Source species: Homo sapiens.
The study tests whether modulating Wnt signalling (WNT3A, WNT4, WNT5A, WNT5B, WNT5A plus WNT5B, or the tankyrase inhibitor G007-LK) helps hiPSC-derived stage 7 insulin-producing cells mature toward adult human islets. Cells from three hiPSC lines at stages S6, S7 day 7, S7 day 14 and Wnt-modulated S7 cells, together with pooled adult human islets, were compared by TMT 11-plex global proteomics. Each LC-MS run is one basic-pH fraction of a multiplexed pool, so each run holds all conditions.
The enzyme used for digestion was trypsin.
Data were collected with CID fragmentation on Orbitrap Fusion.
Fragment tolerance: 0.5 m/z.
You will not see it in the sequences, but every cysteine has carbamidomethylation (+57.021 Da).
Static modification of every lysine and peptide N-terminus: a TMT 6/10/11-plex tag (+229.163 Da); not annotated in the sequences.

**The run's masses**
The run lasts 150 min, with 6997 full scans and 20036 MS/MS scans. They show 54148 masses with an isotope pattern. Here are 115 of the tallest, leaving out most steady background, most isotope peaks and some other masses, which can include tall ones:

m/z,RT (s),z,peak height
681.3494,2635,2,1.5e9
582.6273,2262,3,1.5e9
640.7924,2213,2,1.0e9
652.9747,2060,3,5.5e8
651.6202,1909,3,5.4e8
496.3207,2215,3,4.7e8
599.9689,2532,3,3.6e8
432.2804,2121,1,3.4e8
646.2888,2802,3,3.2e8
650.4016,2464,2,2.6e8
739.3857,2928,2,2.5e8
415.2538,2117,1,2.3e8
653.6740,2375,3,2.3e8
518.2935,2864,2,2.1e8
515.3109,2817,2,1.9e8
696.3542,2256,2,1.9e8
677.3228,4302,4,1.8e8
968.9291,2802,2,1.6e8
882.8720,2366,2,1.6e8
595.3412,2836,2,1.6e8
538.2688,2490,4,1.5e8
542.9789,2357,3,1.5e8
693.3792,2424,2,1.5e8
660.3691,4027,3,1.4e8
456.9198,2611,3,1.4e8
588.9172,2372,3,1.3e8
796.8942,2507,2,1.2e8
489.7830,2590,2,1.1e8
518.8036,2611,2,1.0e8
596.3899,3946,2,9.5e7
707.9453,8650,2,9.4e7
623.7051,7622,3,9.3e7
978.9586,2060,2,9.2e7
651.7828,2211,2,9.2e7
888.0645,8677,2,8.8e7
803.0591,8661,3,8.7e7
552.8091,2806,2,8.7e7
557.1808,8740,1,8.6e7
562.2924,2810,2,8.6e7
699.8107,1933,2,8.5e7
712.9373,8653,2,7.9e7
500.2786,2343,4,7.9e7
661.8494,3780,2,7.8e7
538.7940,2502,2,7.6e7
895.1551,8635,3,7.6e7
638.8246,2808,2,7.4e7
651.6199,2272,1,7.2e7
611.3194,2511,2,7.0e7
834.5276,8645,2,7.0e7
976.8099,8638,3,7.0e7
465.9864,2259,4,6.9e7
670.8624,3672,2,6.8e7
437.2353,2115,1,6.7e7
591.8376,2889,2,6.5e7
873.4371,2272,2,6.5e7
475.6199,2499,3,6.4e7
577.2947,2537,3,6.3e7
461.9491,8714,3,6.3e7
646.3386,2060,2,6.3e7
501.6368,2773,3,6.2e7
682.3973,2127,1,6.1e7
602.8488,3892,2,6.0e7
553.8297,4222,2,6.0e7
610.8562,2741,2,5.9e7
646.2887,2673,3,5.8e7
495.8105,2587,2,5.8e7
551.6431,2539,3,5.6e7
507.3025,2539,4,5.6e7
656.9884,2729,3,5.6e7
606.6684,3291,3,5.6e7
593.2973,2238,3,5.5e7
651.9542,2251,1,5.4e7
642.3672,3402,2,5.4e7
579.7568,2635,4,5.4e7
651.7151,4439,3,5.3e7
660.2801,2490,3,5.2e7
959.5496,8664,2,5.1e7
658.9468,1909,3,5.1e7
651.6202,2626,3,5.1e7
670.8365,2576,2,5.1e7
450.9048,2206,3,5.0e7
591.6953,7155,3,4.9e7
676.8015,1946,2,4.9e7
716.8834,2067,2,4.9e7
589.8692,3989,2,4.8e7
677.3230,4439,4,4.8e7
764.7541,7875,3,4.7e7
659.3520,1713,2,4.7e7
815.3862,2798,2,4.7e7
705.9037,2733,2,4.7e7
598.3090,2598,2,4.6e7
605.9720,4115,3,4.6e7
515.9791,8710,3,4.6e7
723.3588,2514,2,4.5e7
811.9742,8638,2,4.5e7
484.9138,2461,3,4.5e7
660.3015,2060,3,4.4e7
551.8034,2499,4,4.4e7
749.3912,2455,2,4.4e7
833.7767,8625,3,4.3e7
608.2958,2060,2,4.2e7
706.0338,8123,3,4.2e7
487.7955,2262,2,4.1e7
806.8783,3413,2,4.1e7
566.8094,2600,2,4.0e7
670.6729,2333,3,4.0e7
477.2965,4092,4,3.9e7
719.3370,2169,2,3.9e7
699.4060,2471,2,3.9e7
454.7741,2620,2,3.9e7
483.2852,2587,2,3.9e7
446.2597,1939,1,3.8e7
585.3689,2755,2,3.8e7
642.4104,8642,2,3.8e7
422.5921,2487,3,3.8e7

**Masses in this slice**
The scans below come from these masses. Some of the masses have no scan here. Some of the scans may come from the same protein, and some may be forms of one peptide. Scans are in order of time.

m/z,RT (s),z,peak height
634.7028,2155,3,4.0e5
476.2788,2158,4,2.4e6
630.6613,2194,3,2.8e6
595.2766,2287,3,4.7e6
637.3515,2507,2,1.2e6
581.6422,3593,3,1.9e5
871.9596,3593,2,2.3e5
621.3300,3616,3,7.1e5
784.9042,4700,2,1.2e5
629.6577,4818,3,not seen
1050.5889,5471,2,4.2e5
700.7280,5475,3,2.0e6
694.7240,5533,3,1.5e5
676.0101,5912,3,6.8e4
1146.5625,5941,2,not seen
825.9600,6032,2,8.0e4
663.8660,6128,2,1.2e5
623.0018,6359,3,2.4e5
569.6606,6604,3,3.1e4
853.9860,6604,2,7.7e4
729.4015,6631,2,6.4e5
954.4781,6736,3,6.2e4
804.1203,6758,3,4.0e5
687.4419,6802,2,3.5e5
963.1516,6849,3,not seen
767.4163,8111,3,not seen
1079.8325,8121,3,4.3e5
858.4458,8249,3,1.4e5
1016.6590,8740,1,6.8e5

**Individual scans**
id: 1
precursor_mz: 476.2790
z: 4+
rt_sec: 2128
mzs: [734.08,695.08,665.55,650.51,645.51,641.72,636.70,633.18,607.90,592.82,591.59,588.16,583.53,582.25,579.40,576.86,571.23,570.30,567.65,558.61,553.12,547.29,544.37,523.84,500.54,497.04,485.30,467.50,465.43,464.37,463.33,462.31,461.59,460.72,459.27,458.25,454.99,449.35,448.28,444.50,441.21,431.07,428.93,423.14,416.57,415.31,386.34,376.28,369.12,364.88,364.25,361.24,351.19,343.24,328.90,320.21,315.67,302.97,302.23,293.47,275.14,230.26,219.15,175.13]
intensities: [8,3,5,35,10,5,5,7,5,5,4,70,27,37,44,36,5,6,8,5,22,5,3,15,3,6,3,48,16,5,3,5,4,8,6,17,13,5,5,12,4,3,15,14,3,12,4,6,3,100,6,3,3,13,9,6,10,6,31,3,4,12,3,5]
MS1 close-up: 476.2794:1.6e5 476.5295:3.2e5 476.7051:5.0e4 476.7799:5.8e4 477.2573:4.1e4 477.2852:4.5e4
Marked peaks: 175.13 [y1 +R] | 302.23 [y3²⁺ +KA] | 467.50 [y6²⁺ +TND] | 523.84 [y7²⁺ +L] | 588.16 [y8²⁺ +Q] | 645.51 [y9²⁺ +D] | 386.34 [b1 +R] | 364.88 [b4²⁺ +QVD] | 428.93 [b5²⁺ +Q] | 650.51 [b9²⁺] | 553.12 [b10³⁺ +K] | 576.86 [b11³⁺ +A]
Best candidate: RQVDQLTNDKAR (99%)
From: Vimentin (VIM, P08670)

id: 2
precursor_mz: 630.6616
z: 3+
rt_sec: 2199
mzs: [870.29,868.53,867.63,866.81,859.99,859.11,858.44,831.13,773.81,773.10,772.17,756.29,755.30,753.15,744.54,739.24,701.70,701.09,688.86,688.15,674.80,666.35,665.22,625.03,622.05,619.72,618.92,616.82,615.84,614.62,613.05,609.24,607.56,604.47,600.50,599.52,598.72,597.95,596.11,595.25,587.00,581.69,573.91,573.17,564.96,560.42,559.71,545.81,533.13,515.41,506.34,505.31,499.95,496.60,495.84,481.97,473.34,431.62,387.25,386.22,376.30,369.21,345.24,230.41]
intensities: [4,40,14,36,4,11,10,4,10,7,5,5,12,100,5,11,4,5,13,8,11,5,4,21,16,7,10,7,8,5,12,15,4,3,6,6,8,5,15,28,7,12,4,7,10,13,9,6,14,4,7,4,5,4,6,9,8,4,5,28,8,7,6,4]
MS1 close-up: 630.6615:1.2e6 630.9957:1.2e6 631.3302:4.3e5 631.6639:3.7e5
Marked peaks: 386.22 [y3 +PNR] | 773.81 [y10²⁺] | 345.24 [b1 +D] | 559.71 [b5²⁺] | 688.86 [b7²⁺ +AW] | 753.15 [b8²⁺ +E] | 858.44 [b10²⁺ +PN] | 369.21 [y3-NH3] | 595.25 [b6²⁺ or y9²⁺] | 625.03 [p-H2O³⁺] | 387.25 [y3 iso1]
Best candidate: DKCQQAWEPNR (98%)
From: Plexin-A2 (PLXNA2, O75051)

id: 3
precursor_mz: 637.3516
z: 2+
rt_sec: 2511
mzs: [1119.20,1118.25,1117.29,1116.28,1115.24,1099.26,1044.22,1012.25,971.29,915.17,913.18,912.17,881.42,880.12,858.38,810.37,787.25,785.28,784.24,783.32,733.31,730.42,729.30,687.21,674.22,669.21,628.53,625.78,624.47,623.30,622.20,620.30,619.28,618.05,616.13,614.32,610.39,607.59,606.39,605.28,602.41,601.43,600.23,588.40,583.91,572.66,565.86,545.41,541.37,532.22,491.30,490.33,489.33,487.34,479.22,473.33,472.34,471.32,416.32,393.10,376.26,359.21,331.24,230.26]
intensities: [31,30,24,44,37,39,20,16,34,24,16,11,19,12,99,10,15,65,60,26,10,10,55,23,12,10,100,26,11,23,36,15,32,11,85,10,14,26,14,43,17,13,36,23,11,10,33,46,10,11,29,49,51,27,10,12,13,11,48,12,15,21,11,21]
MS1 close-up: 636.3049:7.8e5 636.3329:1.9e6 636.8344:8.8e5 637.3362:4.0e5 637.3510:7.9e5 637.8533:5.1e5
Marked peaks: 416.32 [y3 +LQR] | 545.41 [y4 +E] | 674.22 [y5 +E] | 787.25 [y6 +I] | 359.21 [b1 +E] | 487.34 [b2 +Q] | 600.23 [b3 +I] | 729.30 [b4 +E] | 858.38 [b5 +E] | 971.29 [b6 +L] | 331.24 [a1] | 628.53 [p-H2O²⁺] | 601.43 [b3 iso1] | 730.42 [b4 iso1]
Best candidate: EQIEELQR (98%)
From: Centrosome-associated protein CEP250 (CEP250, Q9BV73)

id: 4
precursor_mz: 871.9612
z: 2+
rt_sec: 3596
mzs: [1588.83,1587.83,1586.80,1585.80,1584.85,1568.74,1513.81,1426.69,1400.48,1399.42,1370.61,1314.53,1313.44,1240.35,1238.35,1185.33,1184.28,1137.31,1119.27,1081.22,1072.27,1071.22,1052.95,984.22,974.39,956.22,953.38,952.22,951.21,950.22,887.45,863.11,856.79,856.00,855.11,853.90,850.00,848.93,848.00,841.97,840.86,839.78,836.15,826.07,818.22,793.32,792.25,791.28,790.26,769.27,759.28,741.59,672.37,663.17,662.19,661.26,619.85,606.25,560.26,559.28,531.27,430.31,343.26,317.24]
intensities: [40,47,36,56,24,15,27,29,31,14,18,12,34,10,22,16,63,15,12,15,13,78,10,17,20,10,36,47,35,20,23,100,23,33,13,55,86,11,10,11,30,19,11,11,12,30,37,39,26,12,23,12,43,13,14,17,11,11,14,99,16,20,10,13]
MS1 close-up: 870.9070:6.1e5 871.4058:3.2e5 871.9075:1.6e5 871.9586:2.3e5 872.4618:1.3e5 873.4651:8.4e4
Marked peaks: 606.25 [y5] | 769.27 [y6 +Y] | 856.00 [y7 +S] | 984.22 [y8 +Q] | 1071.22 [y9 +S] | 1184.28 [y10 +I] | 1313.44 [y11 +E] | 1426.69 [y12 +L] | 317.24 [b1 +S] | 430.31 [b2 +L] | 559.28 [b3 +E] | 672.37 [b4 +I] | 759.28 [b5 +S] | 887.45 [b6 +Q] | 974.39 [b7 +S] | 1137.31 [b8 +Y] | 1238.35 [b9 +T] | 1568.74 [b12 +TTQ] | 956.22 [b7-H2O] | 531.27 [a3] | 863.11 [p-H2O²⁺] | 560.26 [b3 iso1] | 1072.27 [y9 iso1] | 1185.33 [y10 iso1] | 1314.53 [y11 iso1]
Best candidate: SLEISQSYTTTQR (99%)
From: Serine-protein kinase ATM (ATM, Q13315)

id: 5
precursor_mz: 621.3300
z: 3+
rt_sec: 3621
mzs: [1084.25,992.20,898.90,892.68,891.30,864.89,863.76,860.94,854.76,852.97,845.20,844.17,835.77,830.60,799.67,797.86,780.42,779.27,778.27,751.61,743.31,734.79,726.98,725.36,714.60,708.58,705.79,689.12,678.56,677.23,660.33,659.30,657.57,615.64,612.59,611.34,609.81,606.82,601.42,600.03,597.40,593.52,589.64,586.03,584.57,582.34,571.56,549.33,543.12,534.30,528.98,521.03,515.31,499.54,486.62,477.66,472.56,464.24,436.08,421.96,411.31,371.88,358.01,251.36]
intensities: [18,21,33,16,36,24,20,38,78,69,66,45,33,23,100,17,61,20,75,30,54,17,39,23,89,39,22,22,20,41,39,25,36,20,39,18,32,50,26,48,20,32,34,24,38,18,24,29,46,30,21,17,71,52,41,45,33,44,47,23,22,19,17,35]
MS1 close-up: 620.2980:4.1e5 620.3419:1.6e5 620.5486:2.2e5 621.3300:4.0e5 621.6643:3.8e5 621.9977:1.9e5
Marked peaks: 549.33 [y4] | 677.23 [y5 +Q] | 778.27 [y6 +T] | 891.30 [y7 +L] | 251.36 [b2²⁺ +RD] | 371.88 [b4²⁺ +IQ] | 486.62 [b6²⁺ +QT] | 543.12 [b7²⁺ +L] | 593.52 [b8²⁺ +T] | 657.57 [b9²⁺ +Q] | 714.60 [b10²⁺ +N] | 659.30 [y5-H2O] | 597.40 [b3-NH3] | 725.36 [b4-NH3] | 615.64 [p-H2O³⁺] | 779.27 [y6 iso1]
Best candidate: RDIQQTLTQNMER (99%)
From: Exportin-5 (XPO5, Q9HAV4)

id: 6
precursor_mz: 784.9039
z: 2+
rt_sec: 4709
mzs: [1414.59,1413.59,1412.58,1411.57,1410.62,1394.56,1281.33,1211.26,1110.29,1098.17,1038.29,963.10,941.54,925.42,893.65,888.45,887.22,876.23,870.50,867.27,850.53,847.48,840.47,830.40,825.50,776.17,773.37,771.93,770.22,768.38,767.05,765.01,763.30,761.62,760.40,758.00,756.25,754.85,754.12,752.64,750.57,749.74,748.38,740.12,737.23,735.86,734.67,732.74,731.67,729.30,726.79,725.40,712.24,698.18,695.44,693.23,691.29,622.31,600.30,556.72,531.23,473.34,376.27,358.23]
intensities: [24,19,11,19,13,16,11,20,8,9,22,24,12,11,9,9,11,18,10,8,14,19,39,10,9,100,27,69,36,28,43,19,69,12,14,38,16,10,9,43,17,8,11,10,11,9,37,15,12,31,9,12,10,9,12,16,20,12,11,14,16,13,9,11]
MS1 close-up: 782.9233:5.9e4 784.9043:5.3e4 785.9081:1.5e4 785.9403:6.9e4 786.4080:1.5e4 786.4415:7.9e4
Marked peaks: 693.23 [y6] | 840.47 [y7 +F] | 1211.26 [y10 +NQE] | 358.23 [b1 +Q] | 600.30 [b3 +NQ] | 729.30 [b4 +E] | 876.23 [b5 +F] | 1110.29 [b7 +SF] | 1281.33 [b9 +GN] | 1394.56 [b10 +L] | 712.24 [b4-NH3] | 776.17 [p-H2O²⁺]
Best candidate: QNQEFSFGNLR (99%)
From: CWF19-like protein 2 (CWF19L2, Q2TBE0)

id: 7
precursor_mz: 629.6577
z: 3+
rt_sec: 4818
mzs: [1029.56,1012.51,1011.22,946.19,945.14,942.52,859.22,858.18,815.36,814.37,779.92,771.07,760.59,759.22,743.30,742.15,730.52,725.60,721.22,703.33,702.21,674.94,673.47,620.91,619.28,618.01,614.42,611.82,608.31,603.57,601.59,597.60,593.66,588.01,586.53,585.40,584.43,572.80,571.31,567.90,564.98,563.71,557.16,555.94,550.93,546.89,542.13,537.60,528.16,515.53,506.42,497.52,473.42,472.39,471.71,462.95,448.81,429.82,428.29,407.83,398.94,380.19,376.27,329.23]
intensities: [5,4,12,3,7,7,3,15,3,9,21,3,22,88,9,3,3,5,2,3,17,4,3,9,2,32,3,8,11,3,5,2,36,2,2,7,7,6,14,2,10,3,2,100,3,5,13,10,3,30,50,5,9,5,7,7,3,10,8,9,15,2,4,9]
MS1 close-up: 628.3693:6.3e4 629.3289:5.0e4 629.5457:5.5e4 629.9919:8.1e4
Marked peaks: 329.23 [y3 +D(-h2o)GR] | 542.13 [y5 +NV] | 702.21 [y6 +C] | 759.22 [y7 +G] | 858.18 [y8 +V] | 429.82 [y8²⁺] | 473.42 [y9²⁺ +S] | 537.60 [y10²⁺ +Q] | 572.80 [y11²⁺ +A] | 585.40 [b3 +EIL] | 743.30 [b5 +GT] | 814.37 [b6 +A] | 407.83 [b6²⁺] | 942.52 [b7 +Q] | 1029.56 [b8 +S] | 515.53 [b8²⁺] | 564.98 [b9²⁺ +V] | 593.66 [b10²⁺ +G] | 779.92 [b13²⁺ +CNV] | 742.15 [y7-NH3] | 506.42 [b8-H2O²⁺] | 555.94 [b9-H2O²⁺] | 586.53 [b3 iso1] | 703.33 [y6 iso1] | 815.36 [b6 iso1] | 859.22 [y8 iso1]
Best candidate: EILGTAQSVGCNVD(-h2o)GR (85%)
From: Large ribosomal subunit protein uL11 (RPL12, P30050)

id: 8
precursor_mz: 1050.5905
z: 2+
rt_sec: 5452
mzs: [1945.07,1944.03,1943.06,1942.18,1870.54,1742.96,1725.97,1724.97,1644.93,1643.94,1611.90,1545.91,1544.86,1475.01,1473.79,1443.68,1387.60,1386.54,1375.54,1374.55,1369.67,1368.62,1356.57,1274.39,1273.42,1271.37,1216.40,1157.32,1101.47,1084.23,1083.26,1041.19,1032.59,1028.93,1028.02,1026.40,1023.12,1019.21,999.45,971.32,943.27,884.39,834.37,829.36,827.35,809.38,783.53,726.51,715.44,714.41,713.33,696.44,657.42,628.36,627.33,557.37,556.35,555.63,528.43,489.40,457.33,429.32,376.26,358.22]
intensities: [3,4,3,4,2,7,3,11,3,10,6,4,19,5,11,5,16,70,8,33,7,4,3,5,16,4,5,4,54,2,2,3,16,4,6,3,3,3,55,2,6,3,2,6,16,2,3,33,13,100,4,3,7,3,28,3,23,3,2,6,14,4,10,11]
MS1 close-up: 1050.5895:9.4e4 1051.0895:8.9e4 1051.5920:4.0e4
Marked peaks: 376.26 [y1 +K] | 489.40 [y2 +L] | 657.42 [y4 +PA] | 714.41 [y5 +G] | 829.36 [y6 +D] | 1101.47 [y9 +GTN] | 1273.42 [y11 +GD] | 1374.55 [y12 +T] | 1473.79 [y13 +V] | 1544.86 [y14 +A] | 1643.94 [y15 +V] | 1742.96 [y16 +V] | 358.22 [b1 +Q] | 457.33 [b2 +V] | 556.35 [b3 +V] | 627.33 [b4 +A] | 726.51 [b5 +V] | 827.35 [b6 +T] | 884.39 [b7 +G] | 999.45 [b8 +D] | 1386.54 [b12] | 1443.68 [b13 +G] | 1611.90 [b15 +PA] | 1724.97 [b16 +L] | 696.44 [y5-H2O] | 1356.57 [y12-H2O] | 809.38 [b6-H2O] | 1368.62 [b12-H2O] | 1369.67 [b12-NH3] | 429.32 [a2] | 528.43 [a3] | 557.37 [b3 iso1] | 628.36 [b4 iso1] | 715.44 [y5 iso1] | 1274.39 [y11 iso1] | 1375.54 [y12 iso1] | 1387.60 [b12 iso1] | 1545.91 [y14 iso1] | 1644.93 [y15 iso1]
Best candidate: QVVAVTGDGTNDGPALK (99%)
From: Plasma membrane calcium-transporting ATPase 4 (ATP2B4, P23634) (or a close relative)

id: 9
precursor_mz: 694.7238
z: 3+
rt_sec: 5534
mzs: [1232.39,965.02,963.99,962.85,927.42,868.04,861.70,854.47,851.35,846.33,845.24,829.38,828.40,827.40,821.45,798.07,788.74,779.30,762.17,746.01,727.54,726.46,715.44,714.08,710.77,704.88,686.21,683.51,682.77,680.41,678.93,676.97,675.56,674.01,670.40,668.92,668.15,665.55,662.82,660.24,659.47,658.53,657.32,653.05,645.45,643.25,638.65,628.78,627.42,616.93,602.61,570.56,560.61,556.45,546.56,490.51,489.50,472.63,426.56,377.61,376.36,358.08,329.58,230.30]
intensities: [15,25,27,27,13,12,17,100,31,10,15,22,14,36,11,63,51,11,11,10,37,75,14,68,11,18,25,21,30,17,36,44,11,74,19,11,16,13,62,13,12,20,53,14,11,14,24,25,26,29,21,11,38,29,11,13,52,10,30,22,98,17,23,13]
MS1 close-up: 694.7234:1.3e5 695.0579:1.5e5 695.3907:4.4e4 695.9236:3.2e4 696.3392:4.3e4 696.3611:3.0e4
Marked peaks: 376.36 [y1 +K] | 489.50 [y2 +L] | 560.61 [y3 +A] | 657.32 [y4 +P] | 829.38 [y6 +DG] | 628.78 [y11²⁺] | 678.93 [y12²⁺ +T] | 556.45 [b3 +QVV] | 726.46 [b5 +AV] | 827.40 [b6 +T] | 570.56 [b10²⁺] | 762.17 [b14²⁺] | 788.74 [b15-H2O²⁺] | 358.08 [b1 or y5²⁺] | 627.42 [b4 or b11²⁺] | 490.51 [y2 iso1] | 727.54 [b5 iso1] | 828.40 [b6 iso1]
Best candidate: QVVAVTGD(-h2o)GTNDGPALK (50%); QVVAVTGDGT(-h2o)NDGPALK (25%); QVVAVT(-h2o)GDGTNDGPALK (5%)
These differ only in where the modification sits.
From: Plasma membrane calcium-transporting ATPase 4 (ATP2B4, P23634) (or a close relative), if the peptide is right

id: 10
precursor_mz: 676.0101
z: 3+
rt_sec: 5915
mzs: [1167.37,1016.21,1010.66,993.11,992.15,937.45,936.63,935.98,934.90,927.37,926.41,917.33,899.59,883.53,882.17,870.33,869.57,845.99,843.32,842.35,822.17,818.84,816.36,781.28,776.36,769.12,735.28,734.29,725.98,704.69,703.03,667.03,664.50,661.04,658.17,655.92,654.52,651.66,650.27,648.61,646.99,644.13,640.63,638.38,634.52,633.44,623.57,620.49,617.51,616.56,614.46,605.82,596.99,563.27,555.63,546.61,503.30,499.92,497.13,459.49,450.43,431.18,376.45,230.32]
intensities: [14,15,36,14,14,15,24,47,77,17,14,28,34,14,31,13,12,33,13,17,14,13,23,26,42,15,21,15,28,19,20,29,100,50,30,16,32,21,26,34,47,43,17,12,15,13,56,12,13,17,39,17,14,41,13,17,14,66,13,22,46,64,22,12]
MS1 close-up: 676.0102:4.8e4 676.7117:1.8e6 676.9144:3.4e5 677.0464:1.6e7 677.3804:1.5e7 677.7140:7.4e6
Marked peaks: 503.30 [y4] | 650.27 [y5 +M(ox)] | 781.28 [y6 +M] | 882.17 [y7 +T] | 555.63 [y9²⁺ +VQ] | 605.82 [y10²⁺ +T] | 816.36 [b5] | 917.33 [b6 +T] | 623.57 [b9²⁺ +VQT] | 870.33 [b13²⁺] | 926.41 [b14²⁺ +L] | 499.92 [b7-H2O²⁺] | 614.46 [b9-H2O²⁺]
Best candidate: QEESITVQTMM(ox)NTLR (65%); QEESITVQTM(ox)MNTLR (30%)
These differ only in where the modification sits.
From: Secernin-1 (SCRN1, Q12765)

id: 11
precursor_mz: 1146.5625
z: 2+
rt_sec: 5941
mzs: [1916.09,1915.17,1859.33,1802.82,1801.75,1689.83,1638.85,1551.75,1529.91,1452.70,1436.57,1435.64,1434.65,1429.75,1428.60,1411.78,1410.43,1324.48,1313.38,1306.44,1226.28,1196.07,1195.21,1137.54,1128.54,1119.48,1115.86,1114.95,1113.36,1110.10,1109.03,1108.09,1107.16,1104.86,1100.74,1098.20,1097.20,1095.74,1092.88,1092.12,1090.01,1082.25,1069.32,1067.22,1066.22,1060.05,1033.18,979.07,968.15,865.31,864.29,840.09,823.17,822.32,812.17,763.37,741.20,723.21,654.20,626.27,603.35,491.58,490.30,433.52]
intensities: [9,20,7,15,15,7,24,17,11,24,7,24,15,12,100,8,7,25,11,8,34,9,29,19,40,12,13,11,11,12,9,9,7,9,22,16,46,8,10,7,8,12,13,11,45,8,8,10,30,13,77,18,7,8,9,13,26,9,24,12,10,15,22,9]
Marked peaks: 490.30 [y3 +GGK] | 603.35 [y4 +L] | 763.37 [y5 +C] | 864.29 [y6 +T] | 1066.22 [y8 +SD] | 1195.21 [y9 +E] | 1324.48 [y10 +E] | 1452.70 [y11 +Q] | 1551.75 [y12 +V] | 1638.85 [y13 +S] | 1801.75 [y14 +Y] | 654.20 [b3 +FNY] | 741.20 [b4 +S] | 840.09 [b5 +V] | 968.15 [b6 +Q] | 1097.20 [b7 +E] | 1226.28 [b8 +E] | 1313.38 [b9 +S] | 1428.60 [b10 +D] | 1689.83 [b12 +TC] | 1306.44 [y10-H2O] | 723.21 [b4-H2O] | 822.32 [b5-H2O] | 1410.43 [b10-H2O] | 626.27 [a3] | 812.17 [a5] | 1069.32 [a7] | 1137.54 [p-H2O²⁺] | 865.31 [y6 iso1] | 1067.22 [y8 iso1] | 1098.20 [b7 iso1] | 1196.07 [y9 iso1] | 1429.75 [b10 iso1]
Best candidate: FNYSVQEESDTCLGGK (99%)
From: BRCA2 and CDKN1A-interacting protein (BCCIP, Q9P287)

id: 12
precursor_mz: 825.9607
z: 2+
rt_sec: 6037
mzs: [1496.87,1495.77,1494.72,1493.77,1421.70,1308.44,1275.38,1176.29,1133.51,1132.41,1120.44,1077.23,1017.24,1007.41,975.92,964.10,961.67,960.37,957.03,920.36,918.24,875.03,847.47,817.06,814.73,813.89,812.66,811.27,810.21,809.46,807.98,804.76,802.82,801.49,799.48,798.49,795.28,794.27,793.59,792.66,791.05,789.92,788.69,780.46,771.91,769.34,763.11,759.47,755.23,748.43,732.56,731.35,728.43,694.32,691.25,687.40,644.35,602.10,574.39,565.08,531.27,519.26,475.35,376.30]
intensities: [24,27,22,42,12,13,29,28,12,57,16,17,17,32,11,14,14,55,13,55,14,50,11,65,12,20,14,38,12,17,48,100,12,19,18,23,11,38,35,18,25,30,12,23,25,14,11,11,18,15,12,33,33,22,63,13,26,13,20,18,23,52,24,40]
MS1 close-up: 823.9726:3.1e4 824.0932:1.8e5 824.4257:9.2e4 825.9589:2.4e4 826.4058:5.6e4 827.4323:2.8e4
Marked peaks: 376.30 [y1 +K] | 475.35 [y2 +V] | 574.39 [y3 +V] | 687.40 [y4 +L] | 847.47 [y5 +C] | 960.37 [y6 +L] | 1132.41 [y8 +GD] | 519.26 [b3 +SSD] | 691.25 [b5 +GD] | 817.06 [p-H2O²⁺] | 1133.51 [y8 iso1]
Best candidate: SSDGDLCLVVK (99%)
From: Poly(A) RNA polymerase GLD2 (TENT2, Q6PIY7)

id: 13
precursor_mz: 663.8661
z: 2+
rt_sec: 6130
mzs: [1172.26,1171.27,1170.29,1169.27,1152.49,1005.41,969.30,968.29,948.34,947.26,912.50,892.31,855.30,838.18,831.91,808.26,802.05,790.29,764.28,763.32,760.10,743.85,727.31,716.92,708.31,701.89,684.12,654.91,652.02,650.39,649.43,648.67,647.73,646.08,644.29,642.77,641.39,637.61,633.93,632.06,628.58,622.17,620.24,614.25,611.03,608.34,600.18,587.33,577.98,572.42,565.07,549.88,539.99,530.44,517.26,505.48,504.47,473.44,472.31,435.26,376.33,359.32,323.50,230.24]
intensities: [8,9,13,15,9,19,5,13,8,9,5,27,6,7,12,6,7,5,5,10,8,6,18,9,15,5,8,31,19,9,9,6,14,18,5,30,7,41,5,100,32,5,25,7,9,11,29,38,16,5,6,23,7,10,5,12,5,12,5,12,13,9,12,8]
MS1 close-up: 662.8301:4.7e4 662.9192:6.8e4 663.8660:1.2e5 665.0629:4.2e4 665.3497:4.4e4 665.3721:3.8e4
Marked peaks: 435.26 [y3 +IFR] | 727.31 [y5 +YE] | 855.30 [y6 +Q] | 968.29 [y7 +I] | 359.32 [b1 +E] | 472.31 [b2 +I] | 600.18 [b3 +Q] | 763.32 [b4 +Y] | 892.31 [b5 +E] | 1005.41 [b6 +I] | 1152.49 [b7 +F] | 838.18 [y6-NH3] | 572.42 [a3] | 654.91 [p-H2O²⁺] | 764.28 [b4 iso1] | 969.30 [y7 iso1]
Best candidate: EIQYEIFR (99%)
From: Teneurin-3 (TENM3, Q9P273)

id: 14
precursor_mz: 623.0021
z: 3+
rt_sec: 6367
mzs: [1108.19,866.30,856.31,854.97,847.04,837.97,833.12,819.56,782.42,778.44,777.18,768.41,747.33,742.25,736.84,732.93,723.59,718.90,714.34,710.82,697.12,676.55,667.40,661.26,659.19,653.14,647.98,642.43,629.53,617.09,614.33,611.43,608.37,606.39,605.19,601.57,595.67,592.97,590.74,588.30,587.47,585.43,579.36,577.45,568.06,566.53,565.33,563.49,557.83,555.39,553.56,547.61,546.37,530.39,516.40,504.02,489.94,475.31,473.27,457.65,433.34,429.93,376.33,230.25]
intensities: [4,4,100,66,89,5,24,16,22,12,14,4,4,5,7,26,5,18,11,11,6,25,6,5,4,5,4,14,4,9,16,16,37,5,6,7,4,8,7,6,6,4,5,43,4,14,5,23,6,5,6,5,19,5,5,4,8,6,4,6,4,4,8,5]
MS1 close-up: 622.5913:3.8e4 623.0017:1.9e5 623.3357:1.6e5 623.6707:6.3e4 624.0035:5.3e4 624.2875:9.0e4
Marked peaks: no ion series assigned
Best candidate: none found

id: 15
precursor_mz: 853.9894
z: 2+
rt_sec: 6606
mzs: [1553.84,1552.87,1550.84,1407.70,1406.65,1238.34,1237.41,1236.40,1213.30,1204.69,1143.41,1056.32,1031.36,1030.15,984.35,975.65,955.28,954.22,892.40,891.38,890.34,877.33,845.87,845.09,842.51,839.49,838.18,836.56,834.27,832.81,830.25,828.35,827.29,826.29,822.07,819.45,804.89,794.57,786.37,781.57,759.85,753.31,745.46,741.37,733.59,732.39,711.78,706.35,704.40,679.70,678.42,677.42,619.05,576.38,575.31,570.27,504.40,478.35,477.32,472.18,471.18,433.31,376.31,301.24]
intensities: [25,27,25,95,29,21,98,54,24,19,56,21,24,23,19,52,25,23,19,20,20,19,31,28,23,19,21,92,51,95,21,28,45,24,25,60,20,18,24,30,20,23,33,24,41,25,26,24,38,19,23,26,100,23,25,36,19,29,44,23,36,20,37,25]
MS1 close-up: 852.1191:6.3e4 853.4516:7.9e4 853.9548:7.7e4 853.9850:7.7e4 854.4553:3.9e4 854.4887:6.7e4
Marked peaks: 376.31 [y1 +K] | 433.31 [y2 +G] | 504.40 [y3 +A] | 575.31 [y4 +A] | 706.35 [y5 +M] | 1406.65 [y11] | 301.24 [b1 +A] | 753.31 [b5] | 845.09 [p-H2O²⁺] | 845.87 [p-NH3²⁺]
Best candidate: APQNLTFMAAGK (90%)
From: BRD4-interacting chromatin-remodeling complex-associated protein (BICRA, Q9NZM4)

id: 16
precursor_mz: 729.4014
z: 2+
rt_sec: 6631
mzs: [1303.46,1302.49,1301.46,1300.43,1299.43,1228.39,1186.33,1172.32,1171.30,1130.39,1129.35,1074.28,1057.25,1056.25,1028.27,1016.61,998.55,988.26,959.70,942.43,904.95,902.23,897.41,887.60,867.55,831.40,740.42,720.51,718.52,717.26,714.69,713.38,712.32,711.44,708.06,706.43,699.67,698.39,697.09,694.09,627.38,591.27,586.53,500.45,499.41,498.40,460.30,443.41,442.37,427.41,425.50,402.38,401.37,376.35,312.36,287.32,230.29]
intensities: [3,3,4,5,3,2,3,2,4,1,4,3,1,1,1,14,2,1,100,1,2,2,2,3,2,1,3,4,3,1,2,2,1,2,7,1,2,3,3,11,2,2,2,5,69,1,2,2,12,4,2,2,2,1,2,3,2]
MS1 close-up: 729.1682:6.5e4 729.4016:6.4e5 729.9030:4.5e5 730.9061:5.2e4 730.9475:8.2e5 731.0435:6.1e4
Marked peaks: 442.37 [y4] | 718.52 [y6 +FE] | 959.70 [y9 +GAI] | 586.53 [y11²⁺ +PN(deam)] | 287.32 [b1 +G] | 499.41 [b3 +PN(deam)] | 740.42 [b6 +GAI] | 887.60 [b7 +F] | 1016.61 [b8 +E] | 720.51 [p-H2O²⁺] | 443.41 [y4 iso1] | 500.45 [b3 iso1]
Best candidate: GPN(deam)GAIFELGPR (99%)
From: Protoporphyrinogen oxidase (PPOX, P50336)

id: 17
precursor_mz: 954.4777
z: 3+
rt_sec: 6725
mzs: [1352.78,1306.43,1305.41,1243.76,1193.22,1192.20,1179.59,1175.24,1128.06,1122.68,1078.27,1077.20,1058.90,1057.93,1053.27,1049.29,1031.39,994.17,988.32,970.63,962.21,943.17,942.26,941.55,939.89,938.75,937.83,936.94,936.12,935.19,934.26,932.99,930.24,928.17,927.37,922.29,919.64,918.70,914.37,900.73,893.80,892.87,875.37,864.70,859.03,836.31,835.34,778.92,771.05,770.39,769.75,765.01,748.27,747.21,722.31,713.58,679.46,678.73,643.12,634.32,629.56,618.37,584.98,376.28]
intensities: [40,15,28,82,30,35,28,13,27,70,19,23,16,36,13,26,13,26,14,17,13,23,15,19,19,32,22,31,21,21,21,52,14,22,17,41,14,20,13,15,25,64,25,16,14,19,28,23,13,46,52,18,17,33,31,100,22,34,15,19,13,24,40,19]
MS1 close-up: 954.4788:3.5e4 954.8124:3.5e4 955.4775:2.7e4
Marked peaks: 376.28 [y1 +K] | 618.37 [y3 +NQ] | 747.21 [y4 +E] | 875.37 [y5 +Q] | 962.21 [y6 +S] | 1077.20 [y7 +D] | 1192.20 [y8 +D] | 1305.41 [y9 +L] | 988.32 [b6] | 643.12 [b9²⁺ +PTV] | 678.73 [b10²⁺ +A] | 722.31 [b11²⁺ +S] | 778.92 [b12²⁺ +L] | 835.34 [b13²⁺ +L] | 892.87 [b14²⁺ +D] | 994.17 [b16²⁺ +DS] | 1057.93 [b17²⁺ +Q] | 1122.68 [b18²⁺ +E] | 1179.59 [b19²⁺ +N] | 1243.76 [b20²⁺ +Q] | 769.75 [b12-H2O²⁺] | 748.27 [y4 iso1] | 1078.27 [y7 iso1] | 1193.22 [y8 iso1] | 1306.43 [y9 iso1]
Best candidate: THLCCSPTVASLLDDSQENQK (99%)
From: Rotatin (RTTN, Q86VV8)

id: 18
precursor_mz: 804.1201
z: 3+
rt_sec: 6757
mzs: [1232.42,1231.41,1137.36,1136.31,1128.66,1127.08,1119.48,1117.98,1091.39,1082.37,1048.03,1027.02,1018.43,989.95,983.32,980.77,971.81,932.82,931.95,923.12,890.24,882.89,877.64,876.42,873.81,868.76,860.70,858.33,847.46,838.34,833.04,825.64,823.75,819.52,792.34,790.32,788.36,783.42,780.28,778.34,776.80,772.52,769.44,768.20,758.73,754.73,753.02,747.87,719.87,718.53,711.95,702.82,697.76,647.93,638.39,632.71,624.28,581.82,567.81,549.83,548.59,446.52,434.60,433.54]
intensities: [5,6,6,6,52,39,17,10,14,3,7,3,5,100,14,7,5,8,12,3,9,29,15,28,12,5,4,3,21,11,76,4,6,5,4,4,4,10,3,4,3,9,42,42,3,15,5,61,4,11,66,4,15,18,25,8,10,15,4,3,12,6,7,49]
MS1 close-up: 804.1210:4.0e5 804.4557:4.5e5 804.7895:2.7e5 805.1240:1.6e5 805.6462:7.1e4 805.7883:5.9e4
Marked peaks: 433.54 [y2 +GK] | 548.59 [y3 +D] | 718.53 [y5 +AV] | 890.24 [y13²⁺] | 983.32 [y15²⁺ +GE] | 1048.03 [y16²⁺ +E] | 446.52 [b2 +SE] | 632.71 [b4 +GE] | 768.20 [b10²⁺] | 847.46 [b12²⁺ +GT] | 882.89 [b13²⁺ +A] | 1018.43 [b16²⁺ +VDG] | 971.81 [y8-H2O] | 838.34 [b12-H2O²⁺] | 873.81 [b13-H2O²⁺] | 989.95 [b15²⁺ or y8] | 434.60 [y2 iso1]
Best candidate: SEGEDGKLFIGTAVDGK (99%)
From: Plexin-A2 (PLXNA2, O75051)

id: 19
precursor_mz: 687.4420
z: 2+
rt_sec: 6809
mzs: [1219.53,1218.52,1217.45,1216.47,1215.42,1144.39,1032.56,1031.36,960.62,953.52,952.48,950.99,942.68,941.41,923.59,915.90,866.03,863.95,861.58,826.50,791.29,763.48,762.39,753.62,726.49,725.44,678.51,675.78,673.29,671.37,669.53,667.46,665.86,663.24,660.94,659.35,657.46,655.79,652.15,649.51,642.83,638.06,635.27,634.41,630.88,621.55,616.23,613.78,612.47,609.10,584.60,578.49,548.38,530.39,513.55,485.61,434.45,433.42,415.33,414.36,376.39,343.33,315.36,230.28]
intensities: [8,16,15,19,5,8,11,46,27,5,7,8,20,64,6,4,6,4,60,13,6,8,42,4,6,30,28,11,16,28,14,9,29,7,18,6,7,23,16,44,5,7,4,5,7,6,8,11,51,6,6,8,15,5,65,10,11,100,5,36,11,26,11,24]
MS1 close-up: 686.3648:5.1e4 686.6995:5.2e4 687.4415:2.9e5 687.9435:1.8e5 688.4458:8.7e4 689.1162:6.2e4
Marked peaks: 376.39 [y1 +K] | 433.42 [y2 +G] | 548.38 [y3 +D] | 649.51 [y4 +T] | 762.39 [y5 +L] | 861.58 [y6 +V] | 960.62 [y7 +V] | 1031.36 [y8 +A] | 343.33 [b1 +I] | 414.36 [b2 +A] | 513.55 [b3 +V] | 612.47 [b4 +V] | 725.44 [b5 +L] | 826.50 [b6 +T] | 941.41 [b7 +D] | 530.39 [y3-H2O] | 942.68 [y7-H2O] | 923.59 [b7-H2O] | 315.36 [a1] | 485.61 [a3] | 678.51 [p-H2O²⁺] | 434.45 [y2 iso1] | 726.49 [b5 iso1] | 763.48 [y5 iso1] | 1032.56 [y8 iso1]
Best candidate: IAVVLTDGK (99%)
From: Collagen alpha-1(XXI) chain (COL21A1, Q96P44)

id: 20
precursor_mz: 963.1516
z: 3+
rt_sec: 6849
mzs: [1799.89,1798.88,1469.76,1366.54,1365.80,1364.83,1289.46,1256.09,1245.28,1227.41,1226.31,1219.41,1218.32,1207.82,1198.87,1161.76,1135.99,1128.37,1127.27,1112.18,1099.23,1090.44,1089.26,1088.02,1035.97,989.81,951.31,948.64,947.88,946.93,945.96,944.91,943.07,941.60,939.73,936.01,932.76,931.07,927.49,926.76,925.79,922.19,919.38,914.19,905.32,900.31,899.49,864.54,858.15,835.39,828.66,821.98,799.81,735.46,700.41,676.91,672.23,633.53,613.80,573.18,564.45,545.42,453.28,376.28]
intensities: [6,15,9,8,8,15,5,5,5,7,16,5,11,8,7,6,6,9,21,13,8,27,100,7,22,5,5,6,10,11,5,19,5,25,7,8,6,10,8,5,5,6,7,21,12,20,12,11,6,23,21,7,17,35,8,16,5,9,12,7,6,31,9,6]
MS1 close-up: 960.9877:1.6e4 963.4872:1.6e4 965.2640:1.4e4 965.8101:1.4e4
Marked peaks: 376.28 [y1 +K] | 905.32 [y6] | 453.28 [y6²⁺] | 1089.26 [y8 +PS] | 545.42 [y8²⁺] | 1218.32 [y9 +E] | 1289.46 [y10 +A] | 1127.27 [b9] | 1226.31 [b10 +V] | 613.80 [b10²⁺] | 1469.76 [b13 +SGV] | 735.46 [b13²⁺] | 799.81 [b14²⁺ +E] | 835.39 [b15²⁺ +A] | 1798.88 [b16 +E] | 900.31 [b16²⁺] | 676.91 [b12-H2O²⁺] | 573.18 [a4] | 672.23 [a5] | 1090.44 [y8 iso1] | 1128.37 [b9 iso1] | 1219.41 [y9 iso1] | 1227.41 [b10 iso1] | 1799.89 [b16 iso1]
Best candidate: GEQGVQLGEVSGVEAEPSPDGMEK (90%)
From: Centrosome-associated protein CEP250 (CEP250, Q9BV73)

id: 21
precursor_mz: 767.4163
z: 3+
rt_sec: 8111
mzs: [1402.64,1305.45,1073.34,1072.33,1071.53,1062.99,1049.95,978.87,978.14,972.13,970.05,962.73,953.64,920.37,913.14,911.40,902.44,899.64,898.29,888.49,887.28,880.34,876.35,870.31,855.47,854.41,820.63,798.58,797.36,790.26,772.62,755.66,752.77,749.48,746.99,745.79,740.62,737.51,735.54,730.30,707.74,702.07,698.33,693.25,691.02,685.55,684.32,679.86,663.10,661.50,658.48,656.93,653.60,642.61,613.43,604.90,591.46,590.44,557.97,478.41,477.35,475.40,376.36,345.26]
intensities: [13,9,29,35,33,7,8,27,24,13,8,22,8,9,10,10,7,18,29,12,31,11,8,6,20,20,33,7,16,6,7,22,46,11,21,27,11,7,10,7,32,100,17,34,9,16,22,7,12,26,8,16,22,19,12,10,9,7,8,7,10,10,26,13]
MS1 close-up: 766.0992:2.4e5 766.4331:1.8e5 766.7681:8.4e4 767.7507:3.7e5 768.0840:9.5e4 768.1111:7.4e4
Marked peaks: no ion series assigned
Best candidate: not identified

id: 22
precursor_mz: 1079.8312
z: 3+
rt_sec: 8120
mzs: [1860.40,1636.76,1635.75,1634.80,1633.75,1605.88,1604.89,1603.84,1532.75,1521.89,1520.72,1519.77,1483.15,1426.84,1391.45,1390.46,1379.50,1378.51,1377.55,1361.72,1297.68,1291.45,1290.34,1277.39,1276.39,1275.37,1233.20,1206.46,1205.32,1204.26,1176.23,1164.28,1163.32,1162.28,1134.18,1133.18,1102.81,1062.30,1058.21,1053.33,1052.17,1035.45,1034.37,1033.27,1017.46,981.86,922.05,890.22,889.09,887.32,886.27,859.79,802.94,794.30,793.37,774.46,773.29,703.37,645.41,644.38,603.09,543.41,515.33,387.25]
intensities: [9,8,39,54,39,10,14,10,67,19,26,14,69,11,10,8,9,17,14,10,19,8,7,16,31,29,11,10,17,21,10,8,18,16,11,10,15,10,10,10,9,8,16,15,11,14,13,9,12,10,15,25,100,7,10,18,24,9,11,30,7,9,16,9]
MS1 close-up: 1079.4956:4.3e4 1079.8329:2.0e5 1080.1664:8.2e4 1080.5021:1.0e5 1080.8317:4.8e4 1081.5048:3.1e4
Marked peaks: 644.38 [y5] | 773.29 [y6 +E] | 886.27 [y7 +L] | 1033.27 [y8 +M(ox)] | 1162.28 [y9 +E] | 1291.45 [y10 +Q(deam)] | 1378.51 [y11 +S] | 802.94 [y13²⁺ +PE] | 859.79 [y14²⁺ +N] | 981.86 [y16²⁺ +DE] | 1017.46 [y17²⁺ +A] | 1053.33 [y18²⁺ +A] | 703.37 [b4] | 1133.18 [b8] | 1204.26 [b9 +A] | 603.09 [b9²⁺] | 1275.37 [b10 +A] | 1390.46 [b11 +D] | 1633.75 [b13 +EN] | 1102.81 [b18²⁺] | 1176.23 [b19²⁺ +M(ox)] | 1233.20 [b20²⁺ +L] | 1297.68 [b21²⁺ +E] | 387.25 [y3 or y6²⁺] | 515.33 [y4 or a3] | 645.41 [y5 iso1] | 887.32 [y7 iso1] | 1205.32 [b9 iso1] | 1379.50 [y11 iso1]
Best candidate: SLLCGEDEAADENPESQ(deam)EM(ox)LEEQLVR (70%); SLLCGEDEAADEN(deam)PESQEM(ox)LEEQLVR (10%); SLLCGEDEAADENPESQEM(ox)LEEQLVR picked at isotope +1 (10%)
From: Exportin-5 (XPO5, Q9HAV4)

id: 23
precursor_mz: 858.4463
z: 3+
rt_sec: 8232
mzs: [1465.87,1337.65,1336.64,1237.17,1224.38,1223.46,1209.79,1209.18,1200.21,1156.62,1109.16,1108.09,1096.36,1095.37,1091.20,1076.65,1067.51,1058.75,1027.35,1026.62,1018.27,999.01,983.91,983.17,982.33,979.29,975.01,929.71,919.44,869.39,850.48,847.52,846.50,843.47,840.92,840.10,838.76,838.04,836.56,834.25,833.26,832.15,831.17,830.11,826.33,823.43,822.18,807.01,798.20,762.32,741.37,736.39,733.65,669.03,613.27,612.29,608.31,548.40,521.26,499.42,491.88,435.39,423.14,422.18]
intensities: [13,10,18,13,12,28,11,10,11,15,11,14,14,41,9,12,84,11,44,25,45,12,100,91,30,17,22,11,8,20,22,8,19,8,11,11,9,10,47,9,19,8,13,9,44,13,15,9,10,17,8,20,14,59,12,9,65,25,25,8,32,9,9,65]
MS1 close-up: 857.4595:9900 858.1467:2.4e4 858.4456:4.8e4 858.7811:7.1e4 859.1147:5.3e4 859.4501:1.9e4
Marked peaks: 422.18 [y3 +CSR] | 521.26 [y4 +V] | 608.31 [y5 +S] | 736.39 [y6 +Q] | 850.48 [y7 +N] | 979.29 [y8 +E] | 499.42 [b3 +VGL] | 613.27 [b4 +N] | 741.37 [b5 +Q] | 869.39 [b6 +Q] | 982.33 [b7 +L] | 491.88 [b7²⁺] | 1095.37 [b8 +L] | 1336.64 [b10 +QL] | 669.03 [b10²⁺] | 1465.87 [b11 +E] | 733.65 [b11²⁺] | 798.20 [b12²⁺ +E] | 919.44 [b14²⁺ +EN] | 983.91 [b15²⁺ +Q] | 1027.35 [b16²⁺ +S] | 1076.65 [b17²⁺ +V] | 1156.62 [b18²⁺ +C] | 1200.21 [b19²⁺ +S] | 833.26 [y7-NH3] | 1018.27 [b16-H2O²⁺] | 1067.51 [b17-H2O²⁺] | 423.14 [y3 iso1] | 834.25 [y7-NH3 iso1] | 1096.36 [b8 iso1] | 1337.65 [b10 iso1]
Best candidate: VGLNQQLLQLEEENQSVCSR (99%)
From: Centrosome-associated protein CEP250 (CEP250, Q9BV73)

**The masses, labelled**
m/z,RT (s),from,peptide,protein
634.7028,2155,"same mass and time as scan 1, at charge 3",RQVDQLTNDKAR,VIM
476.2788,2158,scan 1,RQVDQLTNDKAR,VIM
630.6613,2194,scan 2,DKCQQAWEPNR,PLXNA2
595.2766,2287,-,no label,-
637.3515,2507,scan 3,EQIEELQR,CEP250
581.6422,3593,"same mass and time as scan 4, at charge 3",SLEISQSYTTTQR,ATM
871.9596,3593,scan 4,SLEISQSYTTTQR,ATM
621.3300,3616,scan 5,RDIQQTLTQNMER,XPO5
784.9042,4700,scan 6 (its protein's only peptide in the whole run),QNQEFSFGNLR,CWF19L2 (rests on one peptide)
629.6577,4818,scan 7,EILGTAQSVGCNVD(-h2o)GR,RPL12
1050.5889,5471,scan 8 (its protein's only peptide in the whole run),QVVAVTGDGTNDGPALK,ATP2B4 (or a close relative) (rests on one peptide)
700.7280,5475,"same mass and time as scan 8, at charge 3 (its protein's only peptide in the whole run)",QVVAVTGDGTNDGPALK,ATP2B4 (or a close relative) (rests on one peptide)
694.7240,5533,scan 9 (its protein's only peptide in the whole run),QVVAVTGD(-h2o)GTNDGPALK (only a guess),"ATP2B4 (or a close relative), if the peptide is right (rests on one peptide)"
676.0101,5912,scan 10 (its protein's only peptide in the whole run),QEESITVQTMM(ox)NTLR (site uncertain),SCRN1 (rests on one peptide)
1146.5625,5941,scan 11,FNYSVQEESDTCLGGK,BCCIP
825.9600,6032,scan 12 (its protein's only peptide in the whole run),SSDGDLCLVVK,TENT2 (rests on one peptide)
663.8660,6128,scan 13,EIQYEIFR,TENM3
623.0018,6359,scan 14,no label,-
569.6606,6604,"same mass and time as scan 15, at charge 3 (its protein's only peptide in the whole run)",APQNLTFMAAGK,BICRA (rests on one peptide)
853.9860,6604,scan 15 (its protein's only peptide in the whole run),APQNLTFMAAGK,BICRA (rests on one peptide)
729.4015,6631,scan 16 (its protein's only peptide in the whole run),GPN(deam)GAIFELGPR,PPOX (rests on one peptide)
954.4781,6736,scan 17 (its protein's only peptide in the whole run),THLCCSPTVASLLDDSQENQK,RTTN (rests on one peptide)
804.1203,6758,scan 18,SEGEDGKLFIGTAVDGK,PLXNA2
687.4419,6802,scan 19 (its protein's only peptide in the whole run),IAVVLTDGK,COL21A1 (rests on one peptide)
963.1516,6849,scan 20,GEQGVQLGEVSGVEAEPSPDGMEK,CEP250
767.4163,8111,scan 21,no label,-
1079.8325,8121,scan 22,SLLCGEDEAADENPESQ(deam)EM(ox)LEEQLVR (modification uncertain),XPO5
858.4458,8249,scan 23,VGLNQQLLQLEEENQSVCSR,CEP250
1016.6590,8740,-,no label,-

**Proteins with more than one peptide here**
- Scans 2 and 18: 2 peptides of Plexin-A2 (PLXNA2, O75051). These scans cover residues 175-191 and 541-551 of its 1894 residues.
- Scans 3, 20 and 23: 3 peptides of Centrosome-associated protein CEP250 (CEP250, Q9BV73). These scans cover residues 613-632, 1637-1644 and 2242-2265 of its 2442 residues.
- Scans 5 and 22: 2 peptides of Exportin-5 (XPO5, Q9HAV4). These scans cover residues 176-188 and 938-963 of its 1204 residues.